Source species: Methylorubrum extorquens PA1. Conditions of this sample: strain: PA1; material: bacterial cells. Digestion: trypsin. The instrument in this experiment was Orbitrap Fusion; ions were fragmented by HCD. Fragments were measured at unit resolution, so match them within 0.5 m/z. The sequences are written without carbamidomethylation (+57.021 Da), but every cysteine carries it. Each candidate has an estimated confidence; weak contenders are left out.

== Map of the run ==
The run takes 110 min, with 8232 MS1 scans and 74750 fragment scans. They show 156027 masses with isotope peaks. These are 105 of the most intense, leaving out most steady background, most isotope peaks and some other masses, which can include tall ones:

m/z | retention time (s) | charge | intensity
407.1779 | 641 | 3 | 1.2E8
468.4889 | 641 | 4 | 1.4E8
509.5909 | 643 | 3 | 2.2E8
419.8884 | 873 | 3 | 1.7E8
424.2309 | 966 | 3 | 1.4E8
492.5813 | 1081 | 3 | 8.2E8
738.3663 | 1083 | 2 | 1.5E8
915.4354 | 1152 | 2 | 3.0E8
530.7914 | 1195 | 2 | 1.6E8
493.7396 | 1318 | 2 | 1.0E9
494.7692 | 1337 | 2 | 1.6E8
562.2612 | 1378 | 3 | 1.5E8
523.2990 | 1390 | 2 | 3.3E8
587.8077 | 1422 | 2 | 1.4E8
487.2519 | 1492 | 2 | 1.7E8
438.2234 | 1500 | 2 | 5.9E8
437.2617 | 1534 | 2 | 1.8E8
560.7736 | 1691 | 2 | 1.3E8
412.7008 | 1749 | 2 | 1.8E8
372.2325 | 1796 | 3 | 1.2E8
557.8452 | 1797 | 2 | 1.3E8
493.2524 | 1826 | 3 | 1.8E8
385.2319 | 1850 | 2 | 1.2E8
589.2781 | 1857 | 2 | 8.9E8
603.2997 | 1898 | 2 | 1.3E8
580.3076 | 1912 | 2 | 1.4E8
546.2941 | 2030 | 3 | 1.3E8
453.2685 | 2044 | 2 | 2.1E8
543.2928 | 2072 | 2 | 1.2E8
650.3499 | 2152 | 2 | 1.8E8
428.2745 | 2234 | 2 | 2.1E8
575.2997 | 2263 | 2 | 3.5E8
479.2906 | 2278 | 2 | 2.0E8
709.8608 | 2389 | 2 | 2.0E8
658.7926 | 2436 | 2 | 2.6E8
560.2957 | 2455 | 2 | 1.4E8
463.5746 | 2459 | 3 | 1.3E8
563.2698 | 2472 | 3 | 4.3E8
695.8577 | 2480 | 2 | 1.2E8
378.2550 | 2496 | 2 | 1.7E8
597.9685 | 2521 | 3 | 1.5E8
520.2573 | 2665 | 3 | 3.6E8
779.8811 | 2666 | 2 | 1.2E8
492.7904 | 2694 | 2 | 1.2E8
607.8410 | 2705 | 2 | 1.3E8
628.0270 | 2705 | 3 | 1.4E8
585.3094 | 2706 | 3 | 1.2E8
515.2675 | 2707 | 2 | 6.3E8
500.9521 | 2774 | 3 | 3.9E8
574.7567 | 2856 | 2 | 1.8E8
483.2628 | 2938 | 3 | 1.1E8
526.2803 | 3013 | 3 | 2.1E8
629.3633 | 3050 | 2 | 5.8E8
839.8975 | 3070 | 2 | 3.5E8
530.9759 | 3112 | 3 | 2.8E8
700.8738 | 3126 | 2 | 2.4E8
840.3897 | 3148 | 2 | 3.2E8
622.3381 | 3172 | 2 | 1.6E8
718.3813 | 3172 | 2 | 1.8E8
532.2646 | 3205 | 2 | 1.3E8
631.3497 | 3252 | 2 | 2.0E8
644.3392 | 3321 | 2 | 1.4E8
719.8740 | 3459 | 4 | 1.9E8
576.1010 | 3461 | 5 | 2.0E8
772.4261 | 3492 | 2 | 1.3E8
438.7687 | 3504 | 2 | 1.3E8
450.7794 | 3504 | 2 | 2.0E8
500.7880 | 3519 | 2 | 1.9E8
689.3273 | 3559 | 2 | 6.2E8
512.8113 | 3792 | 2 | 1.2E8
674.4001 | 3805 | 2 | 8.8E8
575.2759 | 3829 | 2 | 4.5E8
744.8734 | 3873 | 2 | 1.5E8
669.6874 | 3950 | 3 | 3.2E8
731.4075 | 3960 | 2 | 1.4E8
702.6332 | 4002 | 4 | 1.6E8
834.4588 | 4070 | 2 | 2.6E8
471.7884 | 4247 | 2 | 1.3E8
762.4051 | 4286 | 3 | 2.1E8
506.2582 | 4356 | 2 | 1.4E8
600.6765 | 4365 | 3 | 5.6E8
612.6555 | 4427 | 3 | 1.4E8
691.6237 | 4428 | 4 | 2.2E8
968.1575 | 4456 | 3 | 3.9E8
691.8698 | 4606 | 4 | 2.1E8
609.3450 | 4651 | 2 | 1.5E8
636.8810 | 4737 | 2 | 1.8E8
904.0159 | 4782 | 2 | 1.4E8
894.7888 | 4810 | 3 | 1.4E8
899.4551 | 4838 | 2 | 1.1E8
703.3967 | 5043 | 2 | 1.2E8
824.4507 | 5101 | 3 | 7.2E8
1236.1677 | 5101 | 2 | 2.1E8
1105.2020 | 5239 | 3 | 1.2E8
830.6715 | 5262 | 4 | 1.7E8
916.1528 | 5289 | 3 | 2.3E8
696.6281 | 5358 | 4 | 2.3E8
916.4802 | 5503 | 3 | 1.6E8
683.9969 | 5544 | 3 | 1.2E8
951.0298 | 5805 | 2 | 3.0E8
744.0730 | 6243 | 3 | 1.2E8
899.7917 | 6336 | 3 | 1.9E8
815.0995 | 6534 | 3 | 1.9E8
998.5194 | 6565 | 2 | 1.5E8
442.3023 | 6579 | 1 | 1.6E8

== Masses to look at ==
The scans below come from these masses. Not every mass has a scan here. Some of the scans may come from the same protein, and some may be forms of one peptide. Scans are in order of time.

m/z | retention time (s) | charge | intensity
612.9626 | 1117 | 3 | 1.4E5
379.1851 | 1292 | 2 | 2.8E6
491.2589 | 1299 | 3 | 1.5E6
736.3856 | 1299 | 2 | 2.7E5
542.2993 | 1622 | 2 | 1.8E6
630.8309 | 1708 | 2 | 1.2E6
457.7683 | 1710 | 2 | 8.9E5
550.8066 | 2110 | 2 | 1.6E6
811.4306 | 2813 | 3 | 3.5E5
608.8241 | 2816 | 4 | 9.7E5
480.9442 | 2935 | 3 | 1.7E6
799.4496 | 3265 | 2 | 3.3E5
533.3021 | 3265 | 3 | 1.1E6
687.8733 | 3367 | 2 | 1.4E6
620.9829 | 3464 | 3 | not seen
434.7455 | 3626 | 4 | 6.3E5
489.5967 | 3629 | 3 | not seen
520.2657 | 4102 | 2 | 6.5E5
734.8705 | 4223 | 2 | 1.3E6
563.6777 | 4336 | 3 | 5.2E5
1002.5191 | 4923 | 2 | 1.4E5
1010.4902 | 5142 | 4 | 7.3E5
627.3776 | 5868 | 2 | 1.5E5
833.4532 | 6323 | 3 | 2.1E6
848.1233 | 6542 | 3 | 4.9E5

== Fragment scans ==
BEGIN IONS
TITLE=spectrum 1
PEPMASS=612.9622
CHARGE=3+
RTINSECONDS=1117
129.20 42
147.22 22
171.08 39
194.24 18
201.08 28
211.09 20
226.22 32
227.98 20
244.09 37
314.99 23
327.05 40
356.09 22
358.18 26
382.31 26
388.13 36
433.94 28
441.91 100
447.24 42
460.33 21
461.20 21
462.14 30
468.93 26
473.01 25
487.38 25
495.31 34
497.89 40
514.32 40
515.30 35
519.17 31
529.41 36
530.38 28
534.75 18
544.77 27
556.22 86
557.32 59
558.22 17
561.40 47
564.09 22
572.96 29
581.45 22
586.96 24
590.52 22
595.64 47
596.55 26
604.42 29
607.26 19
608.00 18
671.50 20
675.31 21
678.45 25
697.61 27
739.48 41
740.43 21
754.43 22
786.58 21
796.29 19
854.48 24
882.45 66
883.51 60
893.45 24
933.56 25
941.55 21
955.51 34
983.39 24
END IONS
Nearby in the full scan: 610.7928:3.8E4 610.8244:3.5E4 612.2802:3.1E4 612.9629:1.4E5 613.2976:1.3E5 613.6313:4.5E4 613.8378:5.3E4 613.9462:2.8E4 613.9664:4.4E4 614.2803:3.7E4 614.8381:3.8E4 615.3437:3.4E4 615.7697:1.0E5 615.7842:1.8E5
Marked peaks:
147.22  y1
388.13  y4
556.22  y6
671.50  y7
882.45  y9
441.91  y9(2+)
983.39  y10
514.32  b5
739.48  b7
854.48  b8
955.51  b9
129.20  y1-18
607.26  precursor-18(3+)
740.43  b7 M+1
Ranked matches:
  KGVNDPQDTPNDPAPSGK (0.90)
Protein: MotB family protein (KEC54_03470, A0AAX3WGJ7, Methylorubrum extorquens)

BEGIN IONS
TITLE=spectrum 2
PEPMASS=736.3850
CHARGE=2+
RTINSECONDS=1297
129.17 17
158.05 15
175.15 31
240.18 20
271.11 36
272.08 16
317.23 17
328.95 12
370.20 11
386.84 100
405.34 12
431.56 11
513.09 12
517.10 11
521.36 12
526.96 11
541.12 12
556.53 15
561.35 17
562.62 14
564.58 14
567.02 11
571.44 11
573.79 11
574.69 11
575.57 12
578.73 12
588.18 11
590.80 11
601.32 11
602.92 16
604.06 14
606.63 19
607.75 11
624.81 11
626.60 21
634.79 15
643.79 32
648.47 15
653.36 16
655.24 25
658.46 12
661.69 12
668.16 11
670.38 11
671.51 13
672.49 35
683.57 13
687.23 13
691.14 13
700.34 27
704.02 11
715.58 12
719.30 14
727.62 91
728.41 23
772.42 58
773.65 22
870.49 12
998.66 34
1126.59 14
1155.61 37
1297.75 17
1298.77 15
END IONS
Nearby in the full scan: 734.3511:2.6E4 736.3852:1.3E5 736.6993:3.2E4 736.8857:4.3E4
Marked peaks:
175.15  y1
317.23  y3
715.58  y6
772.42  y7
386.84  y7(2+)
643.79  y13(2+)
700.34  b8
1155.61  b12
1297.75  b14
870.49  y8-17
1126.59  y11-17
240.18  b3-18
727.62  precursor-18(2+)
1298.77  b14 M+1
Ranked matches:
  VSAAQGADGRLEAAR (0.99)
Protein: Efflux RND transporter periplasmic adaptor subunit (KEC54_22110, A0AAX3WEE2, Methylorubrum extorquens)

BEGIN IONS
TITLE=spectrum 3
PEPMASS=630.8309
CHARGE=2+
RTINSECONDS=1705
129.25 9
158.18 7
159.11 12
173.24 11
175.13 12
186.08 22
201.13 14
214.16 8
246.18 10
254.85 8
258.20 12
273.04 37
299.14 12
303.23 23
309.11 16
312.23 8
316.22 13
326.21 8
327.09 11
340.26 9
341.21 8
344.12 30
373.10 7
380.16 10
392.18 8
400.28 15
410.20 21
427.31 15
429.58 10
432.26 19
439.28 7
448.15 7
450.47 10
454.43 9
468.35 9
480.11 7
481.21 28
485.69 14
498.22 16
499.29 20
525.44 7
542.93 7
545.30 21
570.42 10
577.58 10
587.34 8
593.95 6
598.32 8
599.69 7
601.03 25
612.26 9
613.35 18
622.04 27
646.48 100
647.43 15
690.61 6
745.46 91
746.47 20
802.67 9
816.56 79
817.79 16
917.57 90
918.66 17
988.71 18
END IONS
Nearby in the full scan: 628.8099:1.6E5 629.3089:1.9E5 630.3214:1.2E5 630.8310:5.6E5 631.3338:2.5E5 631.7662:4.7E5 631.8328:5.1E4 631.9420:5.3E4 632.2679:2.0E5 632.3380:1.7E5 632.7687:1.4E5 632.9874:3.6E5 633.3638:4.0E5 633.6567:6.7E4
Marked peaks:
175.13  y1
303.23  y2
432.26  y3
545.30  y4
646.48  y5
745.46  y6
816.56  y7
917.57  y8
988.71  y9
159.11  b2
273.04  b3
344.12  b4
158.18  y1-17
542.93  y10-18(2+)
326.21  b4-18
327.09  b4-17
427.31  b5-18
498.22  b6-18
499.29  b6-17
598.32  b7-17
316.22  a4
622.04  precursor-18(2+)
647.43  y5 M+1
746.47  y6 M+1
918.66  y8 M+1
Ranked matches:
  TGNATAVTLEQR (0.99)
Protein: Efflux RND transporter periplasmic adaptor subunit (KEC54_22110, A0AAX3WEE2, Methylorubrum extorquens)

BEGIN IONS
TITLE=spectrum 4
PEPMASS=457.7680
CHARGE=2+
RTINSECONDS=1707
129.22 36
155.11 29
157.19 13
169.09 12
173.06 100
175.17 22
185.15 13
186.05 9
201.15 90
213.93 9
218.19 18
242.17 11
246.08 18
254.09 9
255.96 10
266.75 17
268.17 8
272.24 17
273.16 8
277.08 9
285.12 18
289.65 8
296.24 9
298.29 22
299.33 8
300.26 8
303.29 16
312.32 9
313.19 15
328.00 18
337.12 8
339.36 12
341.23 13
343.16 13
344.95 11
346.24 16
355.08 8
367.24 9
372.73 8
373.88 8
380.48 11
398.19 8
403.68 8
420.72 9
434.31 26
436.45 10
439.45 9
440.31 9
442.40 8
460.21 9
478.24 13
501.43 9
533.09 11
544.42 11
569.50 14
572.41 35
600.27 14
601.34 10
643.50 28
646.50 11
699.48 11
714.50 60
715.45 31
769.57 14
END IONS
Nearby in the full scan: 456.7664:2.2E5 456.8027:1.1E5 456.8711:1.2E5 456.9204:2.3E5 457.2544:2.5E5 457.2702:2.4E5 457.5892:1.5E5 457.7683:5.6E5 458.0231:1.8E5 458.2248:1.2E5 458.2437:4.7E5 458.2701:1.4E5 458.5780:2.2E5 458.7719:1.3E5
Marked peaks:
218.19  y2
346.24  y3
572.41  y5
643.50  y6
714.50  y7
201.15  b2
272.24  b3
343.16  b4
129.22  y1-18
254.09  b3-18
173.06  a2
715.45  y7 M+1
Ranked matches:
  AEAAILQAK (0.98)
Protein: Efflux RND transporter periplasmic adaptor subunit (KEC54_22110, A0AAX3WEE2, Methylorubrum extorquens)

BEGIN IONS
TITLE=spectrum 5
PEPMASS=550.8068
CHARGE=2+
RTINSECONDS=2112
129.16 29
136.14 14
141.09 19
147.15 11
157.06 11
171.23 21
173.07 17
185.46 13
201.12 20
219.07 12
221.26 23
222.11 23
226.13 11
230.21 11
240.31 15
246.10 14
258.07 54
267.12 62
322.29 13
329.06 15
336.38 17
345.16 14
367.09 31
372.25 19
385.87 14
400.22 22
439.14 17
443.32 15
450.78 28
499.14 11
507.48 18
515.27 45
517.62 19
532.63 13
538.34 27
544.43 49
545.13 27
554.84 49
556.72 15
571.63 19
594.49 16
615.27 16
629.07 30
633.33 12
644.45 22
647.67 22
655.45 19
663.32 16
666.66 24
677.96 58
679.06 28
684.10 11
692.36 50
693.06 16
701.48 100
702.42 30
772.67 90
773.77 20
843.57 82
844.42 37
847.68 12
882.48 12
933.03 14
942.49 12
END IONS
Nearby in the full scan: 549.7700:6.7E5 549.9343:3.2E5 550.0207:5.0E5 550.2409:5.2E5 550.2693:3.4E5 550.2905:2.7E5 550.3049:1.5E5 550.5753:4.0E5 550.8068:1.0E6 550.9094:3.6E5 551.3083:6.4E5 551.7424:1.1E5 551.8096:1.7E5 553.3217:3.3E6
Marked peaks:
246.10  y2
345.16  y3
515.27  y5
644.45  y6
701.48  y7
772.67  y8
843.57  y9
507.48  y11(2+)
258.07  b3
329.06  b4
400.22  b5
240.31  b3-18
230.21  a3
372.25  a5
702.42  y7 M+1
773.77  y8 M+1
844.42  y9 M+1
Ranked matches:
  SGIAAGEAVVAR (0.99)
Protein: Efflux RND transporter periplasmic adaptor subunit (KEC54_22110, A0AAX3WEE2, Methylorubrum extorquens)

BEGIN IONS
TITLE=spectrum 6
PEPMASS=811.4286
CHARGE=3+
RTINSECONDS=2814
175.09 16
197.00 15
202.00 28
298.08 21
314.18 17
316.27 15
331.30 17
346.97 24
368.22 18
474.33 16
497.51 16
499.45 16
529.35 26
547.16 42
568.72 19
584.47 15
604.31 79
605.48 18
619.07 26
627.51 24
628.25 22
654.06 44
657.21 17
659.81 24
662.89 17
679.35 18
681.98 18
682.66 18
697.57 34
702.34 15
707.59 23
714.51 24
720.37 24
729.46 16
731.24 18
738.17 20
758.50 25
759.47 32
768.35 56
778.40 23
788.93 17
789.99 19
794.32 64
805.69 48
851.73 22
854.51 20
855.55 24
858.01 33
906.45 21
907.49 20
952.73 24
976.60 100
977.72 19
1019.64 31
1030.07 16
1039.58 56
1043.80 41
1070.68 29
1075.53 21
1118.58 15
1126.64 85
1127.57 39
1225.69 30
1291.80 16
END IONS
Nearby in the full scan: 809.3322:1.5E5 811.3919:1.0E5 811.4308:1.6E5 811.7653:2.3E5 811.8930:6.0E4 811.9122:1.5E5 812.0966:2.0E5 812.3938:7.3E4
Marked peaks:
175.09  y1
529.35  y5
1039.58  y11
1126.64  y12
1225.69  y13
681.98  y14(2+)
858.01  y18(2+)
1043.80  y22(2+)
1070.68  b12
604.31  b13(2+)
654.06  b14(2+)
697.57  b15(2+)
952.73  b21(2+)
729.46  y15-18(2+)
805.69  precursor-18(3+)
1127.57  y12 M+1
Ranked matches:
  MSGASGKVPAAIHVSPEAVGGGPISR (0.90)
Protein: Phosphogluconate dehydratase (edd, A0A2N9AT83, Methylorubrum extorquens)

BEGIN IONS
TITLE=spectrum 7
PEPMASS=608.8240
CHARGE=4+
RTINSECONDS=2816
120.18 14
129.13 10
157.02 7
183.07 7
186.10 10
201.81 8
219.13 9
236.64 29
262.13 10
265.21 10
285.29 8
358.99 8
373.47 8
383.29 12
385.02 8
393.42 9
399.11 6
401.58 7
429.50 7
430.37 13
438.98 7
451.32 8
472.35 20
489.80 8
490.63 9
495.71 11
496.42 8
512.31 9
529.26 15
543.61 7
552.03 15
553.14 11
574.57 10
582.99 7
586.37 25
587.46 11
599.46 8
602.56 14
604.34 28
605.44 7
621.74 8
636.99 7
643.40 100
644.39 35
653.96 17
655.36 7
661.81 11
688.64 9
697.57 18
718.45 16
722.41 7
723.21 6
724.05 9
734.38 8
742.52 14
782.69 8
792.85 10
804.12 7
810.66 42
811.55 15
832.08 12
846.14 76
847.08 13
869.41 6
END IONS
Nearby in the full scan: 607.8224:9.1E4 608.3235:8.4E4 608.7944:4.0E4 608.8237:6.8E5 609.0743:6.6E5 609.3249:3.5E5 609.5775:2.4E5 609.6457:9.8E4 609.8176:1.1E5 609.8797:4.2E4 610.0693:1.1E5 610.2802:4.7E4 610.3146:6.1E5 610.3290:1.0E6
Same neutral mass as scan 6, at another charge and at about the same time. Shared peaks include scan 6's b14(2+), b15(2+) and y5.
Marked peaks:
262.13  y2
472.35  y4
236.64  y4(2+)
529.26  y5
265.21  y5(2+)
586.37  y6
643.40  y7
742.52  y8
219.13  b2
718.45  b8
653.96  b14(2+)
697.57  b15(2+)
810.66  b17(2+)
846.14  b18(2+)
512.31  y5-17
869.41  b10-17
688.64  b15-18(2+)
587.46  y6 M+1
644.39  y7 M+1
Ranked matches:
  MSGASGKVPAAIHVSPEAVGGGPISR (0.99)
Protein: Phosphogluconate dehydratase (edd, A0A2N9AT83, Methylorubrum extorquens)

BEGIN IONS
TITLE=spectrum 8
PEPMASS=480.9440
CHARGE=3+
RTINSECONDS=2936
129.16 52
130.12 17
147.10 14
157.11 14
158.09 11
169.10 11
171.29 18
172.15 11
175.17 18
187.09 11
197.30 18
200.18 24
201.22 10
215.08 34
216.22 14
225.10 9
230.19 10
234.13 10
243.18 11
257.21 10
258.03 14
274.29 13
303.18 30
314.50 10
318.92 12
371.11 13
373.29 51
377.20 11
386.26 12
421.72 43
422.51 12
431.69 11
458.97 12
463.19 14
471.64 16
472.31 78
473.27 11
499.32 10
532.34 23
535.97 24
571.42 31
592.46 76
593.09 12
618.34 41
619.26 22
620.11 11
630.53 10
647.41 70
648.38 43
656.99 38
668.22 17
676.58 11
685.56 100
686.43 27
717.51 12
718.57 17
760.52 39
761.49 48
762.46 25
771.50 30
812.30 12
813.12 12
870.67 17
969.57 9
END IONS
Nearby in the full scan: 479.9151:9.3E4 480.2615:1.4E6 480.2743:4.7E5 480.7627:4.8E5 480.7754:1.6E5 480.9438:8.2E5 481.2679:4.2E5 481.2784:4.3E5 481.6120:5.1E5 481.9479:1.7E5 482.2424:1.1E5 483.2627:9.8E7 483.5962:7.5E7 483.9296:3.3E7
Marked peaks:
175.17  y1
274.29  y2
373.29  y3
472.31  y4
571.42  y5
471.64  y8(2+)
535.97  y9(2+)
592.46  y10(2+)
656.99  y11(2+)
685.56  y12(2+)
129.16  b2
771.50  b7
386.26  b7(2+)
969.57  b9
157.11  y1-18
257.21  y2-17
377.20  b7-18(2+)
230.19  a3
473.27  y4 M+1
Ranked matches:
  AGELERDVVVVVR (0.99)
Protein: Phosphogluconate dehydratase (edd, A0A2N9AT83, Methylorubrum extorquens)

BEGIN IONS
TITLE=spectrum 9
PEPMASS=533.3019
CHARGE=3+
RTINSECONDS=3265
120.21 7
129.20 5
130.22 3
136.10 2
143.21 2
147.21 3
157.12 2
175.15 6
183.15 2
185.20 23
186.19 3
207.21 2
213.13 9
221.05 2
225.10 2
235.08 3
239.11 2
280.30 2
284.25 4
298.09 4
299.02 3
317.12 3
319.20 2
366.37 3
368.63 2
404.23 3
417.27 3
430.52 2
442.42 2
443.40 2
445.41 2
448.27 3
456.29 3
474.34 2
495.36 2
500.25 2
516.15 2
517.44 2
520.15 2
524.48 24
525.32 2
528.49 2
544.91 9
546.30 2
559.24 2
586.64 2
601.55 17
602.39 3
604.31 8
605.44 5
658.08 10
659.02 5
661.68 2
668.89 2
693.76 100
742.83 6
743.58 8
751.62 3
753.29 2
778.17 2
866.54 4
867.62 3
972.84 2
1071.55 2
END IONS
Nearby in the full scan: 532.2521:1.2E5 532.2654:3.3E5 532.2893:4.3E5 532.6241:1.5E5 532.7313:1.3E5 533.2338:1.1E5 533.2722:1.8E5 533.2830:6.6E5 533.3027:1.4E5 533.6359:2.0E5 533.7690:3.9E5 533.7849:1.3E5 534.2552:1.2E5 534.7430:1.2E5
Marked peaks:
175.15  y1
559.24  y4
280.30  y4(2+)
366.37  y6(2+)
495.36  y8(2+)
544.91  y9(2+)
601.55  y10(2+)
658.08  y11(2+)
693.76  y12(2+)
213.13  b2
284.25  b3
1071.55  y9-17
185.20  a2
Ranked matches:
  IVALLVEEGDRVER (0.99)
Protein: Efflux RND transporter periplasmic adaptor subunit (KEC54_22110, A0AAX3WEE2, Methylorubrum extorquens)

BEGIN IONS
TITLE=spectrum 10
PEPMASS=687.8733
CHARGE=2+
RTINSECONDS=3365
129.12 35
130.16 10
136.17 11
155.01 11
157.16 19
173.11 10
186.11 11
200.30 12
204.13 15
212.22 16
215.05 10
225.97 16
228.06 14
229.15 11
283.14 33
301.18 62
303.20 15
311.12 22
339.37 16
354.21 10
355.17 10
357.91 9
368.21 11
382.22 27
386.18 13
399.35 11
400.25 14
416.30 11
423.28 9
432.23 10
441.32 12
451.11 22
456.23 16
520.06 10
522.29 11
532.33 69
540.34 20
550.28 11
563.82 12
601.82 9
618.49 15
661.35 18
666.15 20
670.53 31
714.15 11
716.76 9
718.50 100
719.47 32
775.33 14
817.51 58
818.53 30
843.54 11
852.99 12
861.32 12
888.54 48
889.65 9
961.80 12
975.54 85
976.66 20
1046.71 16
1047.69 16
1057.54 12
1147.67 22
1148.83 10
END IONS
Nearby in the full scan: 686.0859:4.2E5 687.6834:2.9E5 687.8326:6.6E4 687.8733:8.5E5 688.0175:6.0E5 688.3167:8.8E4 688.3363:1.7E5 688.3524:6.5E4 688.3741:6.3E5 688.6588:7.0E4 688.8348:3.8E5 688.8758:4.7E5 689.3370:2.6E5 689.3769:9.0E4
Marked peaks:
532.33  y4
661.35  y5
718.50  y6
817.51  y7
888.54  y8
975.54  y9
1046.71  y10
1147.67  y11
157.16  b2
228.06  b3
400.25  b5
843.54  b10
311.12  b4-18
382.22  b5-18
540.34  b7-18
129.12  a2
301.18  a4
719.47  y6 M+1
818.53  y7 M+1
889.65  y8 M+1
976.66  y9 M+1
1148.83  y11 M+1
Ranked matches:
  VGATASAVGEPLFR (0.99)
Protein: Efflux RND transporter periplasmic adaptor subunit (KEC54_22110, A0AAX3WEE2, Methylorubrum extorquens)

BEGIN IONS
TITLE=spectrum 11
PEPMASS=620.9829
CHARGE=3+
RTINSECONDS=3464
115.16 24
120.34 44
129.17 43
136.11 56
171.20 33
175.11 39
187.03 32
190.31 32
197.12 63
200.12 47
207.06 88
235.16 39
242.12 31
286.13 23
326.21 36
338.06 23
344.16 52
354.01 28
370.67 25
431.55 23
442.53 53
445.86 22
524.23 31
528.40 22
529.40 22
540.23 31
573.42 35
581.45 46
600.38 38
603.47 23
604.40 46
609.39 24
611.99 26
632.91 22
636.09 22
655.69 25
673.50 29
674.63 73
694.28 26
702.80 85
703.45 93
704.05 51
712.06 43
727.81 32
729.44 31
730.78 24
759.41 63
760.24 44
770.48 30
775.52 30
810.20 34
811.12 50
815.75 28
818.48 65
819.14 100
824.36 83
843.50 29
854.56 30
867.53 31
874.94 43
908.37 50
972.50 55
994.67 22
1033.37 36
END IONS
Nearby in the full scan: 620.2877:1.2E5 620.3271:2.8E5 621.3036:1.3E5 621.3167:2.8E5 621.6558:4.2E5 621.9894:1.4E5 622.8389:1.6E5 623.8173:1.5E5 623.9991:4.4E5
Marked peaks:
175.11  y1
524.23  y9(2+)
581.45  y10(2+)
674.63  y11(2+)
702.80  y12(2+)
824.36  y14(2+)
344.16  b3
815.75  b14(2+)
187.03  a2
136.11  imm. Y
Ranked matches:
  LTEIGWNGNDYRPLGR (0.99)
Protein: Phosphogluconate dehydratase (edd, A0A2N9AT83, Methylorubrum extorquens)

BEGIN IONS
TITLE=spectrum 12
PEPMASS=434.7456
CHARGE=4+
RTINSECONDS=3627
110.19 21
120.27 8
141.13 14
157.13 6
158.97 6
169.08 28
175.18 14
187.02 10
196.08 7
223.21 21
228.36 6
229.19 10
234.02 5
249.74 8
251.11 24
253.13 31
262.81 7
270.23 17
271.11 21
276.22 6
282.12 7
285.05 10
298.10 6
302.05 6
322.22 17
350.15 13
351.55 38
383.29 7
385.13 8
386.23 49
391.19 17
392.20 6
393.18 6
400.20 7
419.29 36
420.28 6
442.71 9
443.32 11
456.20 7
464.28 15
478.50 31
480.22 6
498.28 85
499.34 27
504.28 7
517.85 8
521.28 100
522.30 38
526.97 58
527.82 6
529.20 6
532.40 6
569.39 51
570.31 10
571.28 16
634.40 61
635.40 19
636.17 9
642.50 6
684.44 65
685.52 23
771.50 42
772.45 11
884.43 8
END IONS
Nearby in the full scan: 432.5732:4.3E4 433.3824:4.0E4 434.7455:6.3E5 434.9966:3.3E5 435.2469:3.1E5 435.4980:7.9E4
Marked peaks:
175.18  y1
393.18  y3
464.28  y4
521.28  y5
634.40  y6
771.50  y7
386.23  y7(2+)
884.43  y8
442.71  y8(2+)
478.50  y9(2+)
526.97  y10(2+)
351.55  y10(3+)
270.23  b2
383.29  b3
498.28  b4
249.74  b4(2+)
569.39  b5
684.44  b6
391.19  b7(2+)
157.13  y1-18
229.19  y2-17
504.28  y5-17
110.19  imm. H
499.34  b4 M+1
522.30  y5 M+1
570.31  b5 M+1
635.40  y6 M+1
685.52  b6 M+1
772.45  y7 M+1
Ranked matches:
  IRLDADPALHIGAFAR (0.99)
Protein: Efflux RND transporter periplasmic adaptor subunit (KEC54_22110, A0AAX3WEE2, Methylorubrum extorquens)

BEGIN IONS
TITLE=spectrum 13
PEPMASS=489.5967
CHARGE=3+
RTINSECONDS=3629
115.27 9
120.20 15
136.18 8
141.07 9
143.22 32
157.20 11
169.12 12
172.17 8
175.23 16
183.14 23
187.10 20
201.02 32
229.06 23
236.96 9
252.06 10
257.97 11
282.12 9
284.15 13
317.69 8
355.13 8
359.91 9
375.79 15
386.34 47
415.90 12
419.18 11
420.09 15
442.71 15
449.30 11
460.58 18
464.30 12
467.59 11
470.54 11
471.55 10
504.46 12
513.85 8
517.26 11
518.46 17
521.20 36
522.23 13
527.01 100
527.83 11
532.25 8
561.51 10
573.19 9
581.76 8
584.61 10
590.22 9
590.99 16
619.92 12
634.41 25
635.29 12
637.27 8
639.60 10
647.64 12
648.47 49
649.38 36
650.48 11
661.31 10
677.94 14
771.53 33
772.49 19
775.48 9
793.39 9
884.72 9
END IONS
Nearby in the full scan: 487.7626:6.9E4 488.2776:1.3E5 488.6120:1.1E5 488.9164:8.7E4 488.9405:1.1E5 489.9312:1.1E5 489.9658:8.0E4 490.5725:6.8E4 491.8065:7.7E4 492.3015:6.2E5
Relative to scan 12, this peptide measures about 269.19 Da lighter. Shared peaks include that scan's y4, y5, y6, y7, y7(2+), y8, y8(2+) and y10(2+). Moved by the same mass: scan 12's b4 to 229.06 (b2 here).
Marked peaks:
175.23  y1
464.30  y4
521.20  y5
634.41  y6
771.53  y7
386.34  y7(2+)
884.72  y8
442.71  y8(2+)
527.01  y10(2+)
584.61  y11(2+)
619.92  y12(2+)
229.06  b2
282.12  b3-18
201.02  a2
120.20  imm. F
522.23  y5 M+1
635.29  y6 M+1
772.49  y7 M+1
Ranked matches:
  LDADPALHIGAFAR (0.99)
Protein: Efflux RND transporter periplasmic adaptor subunit (KEC54_22110, A0AAX3WEE2, Methylorubrum extorquens)

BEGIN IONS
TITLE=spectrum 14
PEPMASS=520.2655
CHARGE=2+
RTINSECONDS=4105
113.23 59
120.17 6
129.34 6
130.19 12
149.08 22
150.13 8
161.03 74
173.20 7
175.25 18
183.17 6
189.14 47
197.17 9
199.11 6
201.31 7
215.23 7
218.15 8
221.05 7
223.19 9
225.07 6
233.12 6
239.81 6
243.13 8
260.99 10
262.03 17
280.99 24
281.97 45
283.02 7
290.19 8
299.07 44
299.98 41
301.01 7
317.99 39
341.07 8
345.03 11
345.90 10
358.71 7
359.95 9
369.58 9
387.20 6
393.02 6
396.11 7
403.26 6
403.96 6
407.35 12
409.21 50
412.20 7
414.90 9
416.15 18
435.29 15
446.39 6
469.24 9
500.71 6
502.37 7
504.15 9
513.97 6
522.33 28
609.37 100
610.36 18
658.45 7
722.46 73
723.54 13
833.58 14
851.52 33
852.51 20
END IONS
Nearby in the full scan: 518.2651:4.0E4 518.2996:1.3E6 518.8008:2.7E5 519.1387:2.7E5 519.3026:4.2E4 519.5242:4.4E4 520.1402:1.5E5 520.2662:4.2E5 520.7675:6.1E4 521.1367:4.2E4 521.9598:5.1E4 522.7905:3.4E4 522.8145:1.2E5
Marked peaks:
175.25  y1
409.21  y3
522.33  y4
609.37  y5
722.46  y6
851.52  y7
189.14  b2
161.03  a2
290.19  a3
403.26  a4
262.03  y2 or y4(2+)
120.17  imm. F
610.36  y5 M+1
723.54  y6 M+1
852.51  y7 M+1
Ranked matches:
  GMELSLFSR (0.99)
Protein: Phosphogluconate dehydratase (edd, A0A2N9AT83, Methylorubrum extorquens)

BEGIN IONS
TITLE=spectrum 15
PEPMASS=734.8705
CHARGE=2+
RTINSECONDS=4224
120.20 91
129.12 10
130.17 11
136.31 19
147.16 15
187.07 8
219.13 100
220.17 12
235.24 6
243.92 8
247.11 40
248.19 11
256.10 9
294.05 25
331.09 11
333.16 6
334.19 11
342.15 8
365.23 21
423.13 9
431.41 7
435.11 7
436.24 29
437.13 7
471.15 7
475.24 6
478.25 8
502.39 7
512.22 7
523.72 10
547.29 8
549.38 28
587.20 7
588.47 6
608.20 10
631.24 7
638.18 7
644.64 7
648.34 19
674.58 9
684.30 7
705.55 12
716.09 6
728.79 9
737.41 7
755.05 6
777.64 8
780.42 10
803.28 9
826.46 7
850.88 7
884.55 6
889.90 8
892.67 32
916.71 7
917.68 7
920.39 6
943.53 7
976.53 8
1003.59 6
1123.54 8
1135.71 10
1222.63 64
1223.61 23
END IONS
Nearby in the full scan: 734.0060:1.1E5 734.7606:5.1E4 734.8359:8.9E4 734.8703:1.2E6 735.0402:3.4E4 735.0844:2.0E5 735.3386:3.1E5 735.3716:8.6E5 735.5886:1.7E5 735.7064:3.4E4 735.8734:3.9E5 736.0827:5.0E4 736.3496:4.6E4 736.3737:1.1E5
Marked peaks:
147.16  y1
294.05  y2
365.23  y3
436.24  y4
549.38  y5
648.34  y6
777.64  y7
892.67  y8
1135.71  y10
1222.63  y11
247.11  b2
334.19  b3
920.39  b8
129.12  y1-18
130.17  y1-17
1003.59  y9-17
803.28  b7-18
219.13  a2
120.20  imm. F
437.13  y4 M+1
1223.61  y11 M+1
Ranked matches:
  VFSDQDEVIAAFK (0.99)
Protein: Phosphogluconate dehydratase (edd, A0A2N9AT83, Methylorubrum extorquens)

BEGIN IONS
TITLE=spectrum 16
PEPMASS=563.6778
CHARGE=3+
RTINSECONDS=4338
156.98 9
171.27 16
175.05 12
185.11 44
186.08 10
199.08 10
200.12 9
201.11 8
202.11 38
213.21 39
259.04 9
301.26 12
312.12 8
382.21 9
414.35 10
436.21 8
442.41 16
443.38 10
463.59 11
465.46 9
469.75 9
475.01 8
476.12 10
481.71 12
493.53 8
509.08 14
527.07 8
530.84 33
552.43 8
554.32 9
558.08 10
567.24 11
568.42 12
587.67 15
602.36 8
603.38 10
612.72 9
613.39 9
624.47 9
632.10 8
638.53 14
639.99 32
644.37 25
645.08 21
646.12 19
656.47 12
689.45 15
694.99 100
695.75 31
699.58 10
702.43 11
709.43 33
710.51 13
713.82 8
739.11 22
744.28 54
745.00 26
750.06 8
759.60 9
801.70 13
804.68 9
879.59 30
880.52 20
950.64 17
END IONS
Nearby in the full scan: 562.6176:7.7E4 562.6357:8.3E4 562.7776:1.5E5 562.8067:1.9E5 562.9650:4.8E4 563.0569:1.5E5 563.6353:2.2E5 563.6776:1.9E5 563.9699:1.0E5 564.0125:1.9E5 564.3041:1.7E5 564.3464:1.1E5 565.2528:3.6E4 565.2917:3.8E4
Marked peaks:
175.05  y1
638.53  y6
709.43  y7
879.59  y9
950.64  y10
476.12  y10(2+)
639.99  y14(2+)
689.45  y15(2+)
739.11  y16(2+)
213.21  b2
602.36  y13-18(2+)
185.11  a2
710.51  y7 M+1
880.52  y9 M+1
Ranked matches:
  IVVVGASLAGLAAAHALR (0.99)
Protein: FAD-dependent oxidoreductase (KEC54_22515, A0AAX3WCD9, Methylorubrum extorquens)

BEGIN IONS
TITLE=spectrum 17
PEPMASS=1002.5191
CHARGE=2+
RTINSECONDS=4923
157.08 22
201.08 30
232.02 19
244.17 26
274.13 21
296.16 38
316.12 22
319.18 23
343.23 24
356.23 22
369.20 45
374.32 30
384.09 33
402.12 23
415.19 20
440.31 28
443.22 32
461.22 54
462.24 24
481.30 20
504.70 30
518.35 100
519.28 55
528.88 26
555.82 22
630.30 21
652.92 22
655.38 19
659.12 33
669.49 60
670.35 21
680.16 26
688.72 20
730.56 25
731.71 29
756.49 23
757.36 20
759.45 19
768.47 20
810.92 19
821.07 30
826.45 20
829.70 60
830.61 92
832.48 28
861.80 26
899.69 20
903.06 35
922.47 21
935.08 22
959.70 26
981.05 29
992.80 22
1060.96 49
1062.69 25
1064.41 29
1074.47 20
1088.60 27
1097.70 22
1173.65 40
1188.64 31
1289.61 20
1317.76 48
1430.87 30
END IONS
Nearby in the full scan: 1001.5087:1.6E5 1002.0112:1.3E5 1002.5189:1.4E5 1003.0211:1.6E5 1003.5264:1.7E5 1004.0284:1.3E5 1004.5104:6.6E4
Marked peaks:
319.18  y3
461.22  y5
759.45  y8
830.61  y9
959.70  y10
1188.64  y12
1317.76  y13
1430.87  y14
201.08  b2
443.22  b4
296.16  b3-18
669.49  b6-18
899.69  b8-18
415.19  a4
670.35  b6-18 M+1
Ranked matches:
  LSLEMIETQEAANLAATAK (0.99)
Protein: Efflux RND transporter periplasmic adaptor subunit (KEC54_22110, A0AAX3WEE2, Methylorubrum extorquens)

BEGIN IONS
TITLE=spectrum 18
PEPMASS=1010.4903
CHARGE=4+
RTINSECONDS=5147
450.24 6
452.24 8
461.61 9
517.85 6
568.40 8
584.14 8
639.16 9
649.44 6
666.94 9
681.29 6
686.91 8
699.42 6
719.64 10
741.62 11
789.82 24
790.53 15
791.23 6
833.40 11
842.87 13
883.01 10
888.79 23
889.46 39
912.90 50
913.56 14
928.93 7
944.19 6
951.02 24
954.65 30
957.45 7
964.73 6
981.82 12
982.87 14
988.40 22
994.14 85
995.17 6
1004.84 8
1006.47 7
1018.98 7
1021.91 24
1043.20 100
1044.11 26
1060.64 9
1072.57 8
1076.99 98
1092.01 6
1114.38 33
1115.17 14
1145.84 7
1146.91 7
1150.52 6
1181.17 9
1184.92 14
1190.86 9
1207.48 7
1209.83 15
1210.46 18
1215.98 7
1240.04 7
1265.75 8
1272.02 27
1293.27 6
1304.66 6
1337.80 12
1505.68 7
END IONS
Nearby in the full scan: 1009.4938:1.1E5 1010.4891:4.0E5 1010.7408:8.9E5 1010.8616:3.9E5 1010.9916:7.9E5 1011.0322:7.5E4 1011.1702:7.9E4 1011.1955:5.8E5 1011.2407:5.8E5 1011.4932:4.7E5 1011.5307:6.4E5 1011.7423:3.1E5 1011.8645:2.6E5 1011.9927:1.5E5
Marked peaks:
1021.91  y18(2+)
789.82  y21(3+)
888.79  y24(3+)
912.90  y25(3+)
951.02  y26(3+)
994.14  y27(3+)
1043.20  y28(3+)
1076.99  y29(3+)
1114.38  y30(3+)
1190.86  y32(3+)
1209.83  y33(3+)
584.14  b6
699.42  b7
913.56  b9
1060.64  b10
1304.66  b12
452.24  b5-18
Ranked matches:
  LLGEGNDLTFEDAPAEPLDEAMLRPPSRPFQPDGGMR (0.75)
Protein: Phosphogluconate dehydratase (edd, A0A2N9AT83, Methylorubrum extorquens), if the peptide is right

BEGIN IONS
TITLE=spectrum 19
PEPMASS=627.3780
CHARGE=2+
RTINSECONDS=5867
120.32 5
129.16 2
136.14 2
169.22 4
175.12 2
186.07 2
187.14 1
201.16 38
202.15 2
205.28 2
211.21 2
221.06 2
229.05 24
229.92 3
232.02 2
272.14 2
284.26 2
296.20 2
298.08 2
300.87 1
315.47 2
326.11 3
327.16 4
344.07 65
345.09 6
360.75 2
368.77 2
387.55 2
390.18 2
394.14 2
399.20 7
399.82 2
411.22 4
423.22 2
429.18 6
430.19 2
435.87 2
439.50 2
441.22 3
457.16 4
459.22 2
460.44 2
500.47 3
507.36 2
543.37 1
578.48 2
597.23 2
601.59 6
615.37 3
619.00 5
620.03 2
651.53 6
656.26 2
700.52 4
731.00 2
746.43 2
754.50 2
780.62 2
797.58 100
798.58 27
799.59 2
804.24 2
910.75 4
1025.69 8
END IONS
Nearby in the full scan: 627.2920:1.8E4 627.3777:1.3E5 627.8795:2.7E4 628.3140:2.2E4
Marked peaks:
175.12  y1
500.47  y4
601.59  y5
700.52  y6
797.58  y7
910.75  y8
1025.69  y9
229.05  b2
344.07  b3
457.16  b4
780.62  y7-17
326.11  b3-18
201.16  a2
429.18  a4
798.58  y7 M+1
Ranked matches:
  DLDIPVTLLVR (0.99)
Protein: FAD-dependent oxidoreductase (KEC54_22515, A0AAX3WCD9, Methylorubrum extorquens)

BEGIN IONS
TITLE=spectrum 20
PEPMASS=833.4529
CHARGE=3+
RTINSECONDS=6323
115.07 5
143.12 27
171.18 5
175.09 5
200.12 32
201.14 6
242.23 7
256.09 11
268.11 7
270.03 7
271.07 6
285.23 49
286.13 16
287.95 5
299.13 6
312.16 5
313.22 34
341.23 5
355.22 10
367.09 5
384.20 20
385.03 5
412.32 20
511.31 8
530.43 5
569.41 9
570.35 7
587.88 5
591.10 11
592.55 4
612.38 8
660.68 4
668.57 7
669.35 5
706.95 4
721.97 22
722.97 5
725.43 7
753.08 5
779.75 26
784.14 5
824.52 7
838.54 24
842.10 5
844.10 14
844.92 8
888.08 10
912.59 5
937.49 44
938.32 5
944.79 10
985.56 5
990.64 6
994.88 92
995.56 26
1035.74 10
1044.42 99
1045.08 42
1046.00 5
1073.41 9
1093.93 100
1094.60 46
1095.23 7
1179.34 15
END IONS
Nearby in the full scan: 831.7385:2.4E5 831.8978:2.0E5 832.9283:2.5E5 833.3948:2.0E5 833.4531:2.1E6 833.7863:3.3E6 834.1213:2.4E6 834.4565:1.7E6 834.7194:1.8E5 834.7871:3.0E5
Marked peaks:
175.09  y1
569.41  y5
668.57  y6
824.52  y8
591.10  y11(2+)
721.97  y13(2+)
779.75  y14(2+)
844.10  y15(2+)
937.49  y16(2+)
994.88  y17(2+)
1044.42  y18(2+)
1093.93  y19(2+)
143.12  b2
200.12  b3
313.22  b4
412.32  b5
511.31  b6
341.23  y3-18
115.07  a2
285.23  y5(2+) or a4
384.20  y7(2+) or a5
Ranked matches:
  AAGIVVDWEDFDRLSGVVPLIAR (0.99)
Protein: Phosphogluconate dehydratase (edd, A0A2N9AT83, Methylorubrum extorquens)

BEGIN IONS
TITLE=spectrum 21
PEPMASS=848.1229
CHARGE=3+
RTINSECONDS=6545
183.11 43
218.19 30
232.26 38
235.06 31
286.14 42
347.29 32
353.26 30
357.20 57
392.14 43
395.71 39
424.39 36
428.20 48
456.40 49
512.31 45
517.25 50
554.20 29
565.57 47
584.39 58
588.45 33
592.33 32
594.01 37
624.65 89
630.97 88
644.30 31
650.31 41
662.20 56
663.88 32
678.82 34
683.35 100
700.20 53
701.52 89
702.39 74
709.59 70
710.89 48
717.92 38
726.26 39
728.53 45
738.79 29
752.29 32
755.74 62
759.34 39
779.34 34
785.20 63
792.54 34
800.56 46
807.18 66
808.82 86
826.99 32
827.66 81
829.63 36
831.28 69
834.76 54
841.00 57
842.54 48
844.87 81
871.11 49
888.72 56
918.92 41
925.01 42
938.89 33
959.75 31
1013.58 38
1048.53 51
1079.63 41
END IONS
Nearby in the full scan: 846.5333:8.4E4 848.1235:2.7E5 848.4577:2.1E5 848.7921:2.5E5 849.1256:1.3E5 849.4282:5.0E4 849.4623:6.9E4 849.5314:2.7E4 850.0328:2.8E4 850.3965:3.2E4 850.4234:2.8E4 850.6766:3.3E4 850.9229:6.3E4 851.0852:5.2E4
Marked peaks:
232.26  y2
347.29  y3
517.25  y5
588.45  y6
701.52  y7
800.56  y8
286.14  b3
357.20  b4
456.40  b5
663.88  b14(2+)
1013.58  b22(2+)
842.54  precursor-18(3+)
Ranked matches:
  EGVAVPLAAVLYAADGSASVLAVADGR (0.90)
Protein: Efflux RND transporter periplasmic adaptor subunit (KEC54_22110, A0AAX3WEE2, Methylorubrum extorquens)

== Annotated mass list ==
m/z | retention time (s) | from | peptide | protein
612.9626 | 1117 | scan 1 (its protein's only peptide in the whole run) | KGVNDPQDTPNDPAPSGK | MotB family protein (A0AAX3WGJ7) (rests on one peptide)
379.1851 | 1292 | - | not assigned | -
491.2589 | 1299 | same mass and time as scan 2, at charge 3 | VSAAQGADGRLEAAR | Efflux RND transporter periplasmic adaptor subunit (A0AAX3WEE2)
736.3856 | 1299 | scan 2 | VSAAQGADGRLEAAR | Efflux RND transporter periplasmic adaptor subunit (A0AAX3WEE2)
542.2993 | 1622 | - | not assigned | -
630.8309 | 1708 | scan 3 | TGNATAVTLEQR | Efflux RND transporter periplasmic adaptor subunit (A0AAX3WEE2)
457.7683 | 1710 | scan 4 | AEAAILQAK | Efflux RND transporter periplasmic adaptor subunit (A0AAX3WEE2)
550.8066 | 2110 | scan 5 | SGIAAGEAVVAR | Efflux RND transporter periplasmic adaptor subunit (A0AAX3WEE2)
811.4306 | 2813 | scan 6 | MSGASGKVPAAIHVSPEAVGGGPISR | edd
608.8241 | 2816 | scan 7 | MSGASGKVPAAIHVSPEAVGGGPISR | edd
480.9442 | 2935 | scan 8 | AGELERDVVVVVR | edd
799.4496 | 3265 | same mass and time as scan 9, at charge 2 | IVALLVEEGDRVER | Efflux RND transporter periplasmic adaptor subunit (A0AAX3WEE2)
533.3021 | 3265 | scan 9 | IVALLVEEGDRVER | Efflux RND transporter periplasmic adaptor subunit (A0AAX3WEE2)
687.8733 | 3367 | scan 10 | VGATASAVGEPLFR | Efflux RND transporter periplasmic adaptor subunit (A0AAX3WEE2)
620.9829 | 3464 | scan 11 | LTEIGWNGNDYRPLGR | edd
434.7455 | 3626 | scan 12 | IRLDADPALHIGAFAR | Efflux RND transporter periplasmic adaptor subunit (A0AAX3WEE2)
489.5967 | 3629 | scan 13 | LDADPALHIGAFAR | Efflux RND transporter periplasmic adaptor subunit (A0AAX3WEE2)
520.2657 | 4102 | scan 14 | GMELSLFSR | edd
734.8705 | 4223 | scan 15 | VFSDQDEVIAAFK | edd
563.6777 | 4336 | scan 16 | IVVVGASLAGLAAAHALR | FAD-dependent oxidoreductase (A0AAX3WCD9)
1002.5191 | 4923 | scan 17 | LSLEMIETQEAANLAATAK | Efflux RND transporter periplasmic adaptor subunit (A0AAX3WEE2)
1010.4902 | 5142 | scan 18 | LLGEGNDLTFEDAPAEPLDEAMLRPPSRPFQPDGGMR (uncertain) | edd, if the peptide is right
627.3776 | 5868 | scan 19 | DLDIPVTLLVR | FAD-dependent oxidoreductase (A0AAX3WCD9)
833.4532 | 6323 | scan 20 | AAGIVVDWEDFDRLSGVVPLIAR | edd
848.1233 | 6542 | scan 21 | EGVAVPLAAVLYAADGSASVLAVADGR | Efflux RND transporter periplasmic adaptor subunit (A0AAX3WEE2)

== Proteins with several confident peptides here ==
- Scans 2, 3, 4, 5, 9, 10, 12, 13, 17 and 21: 10 peptides of Efflux RND transporter periplasmic adaptor subunit (KEC54_22110, A0AAX3WEE2, Methylorubrum extorquens). These scans cover residues 82-95, 102-129, 155-181, 225-238, 297-312, 321-347 and 367-378 of its 402 residues.
- Scans 6, 7, 8, 11, 14, 15 and 20: 6 peptides of Phosphogluconate dehydratase (edd, A0A2N9AT83, Methylorubrum extorquens). These scans cover residues 123-131, 267-282, 315-337, 454-479 and 516-541 of its 609 residues. Scan 18 may belong here too.
- Scans 16 and 19: 2 peptides of FAD-dependent oxidoreductase (KEC54_22515, A0AAX3WCD9, Methylorubrum extorquens). These scans cover residues 8-25 and 166-176 of its 420 residues.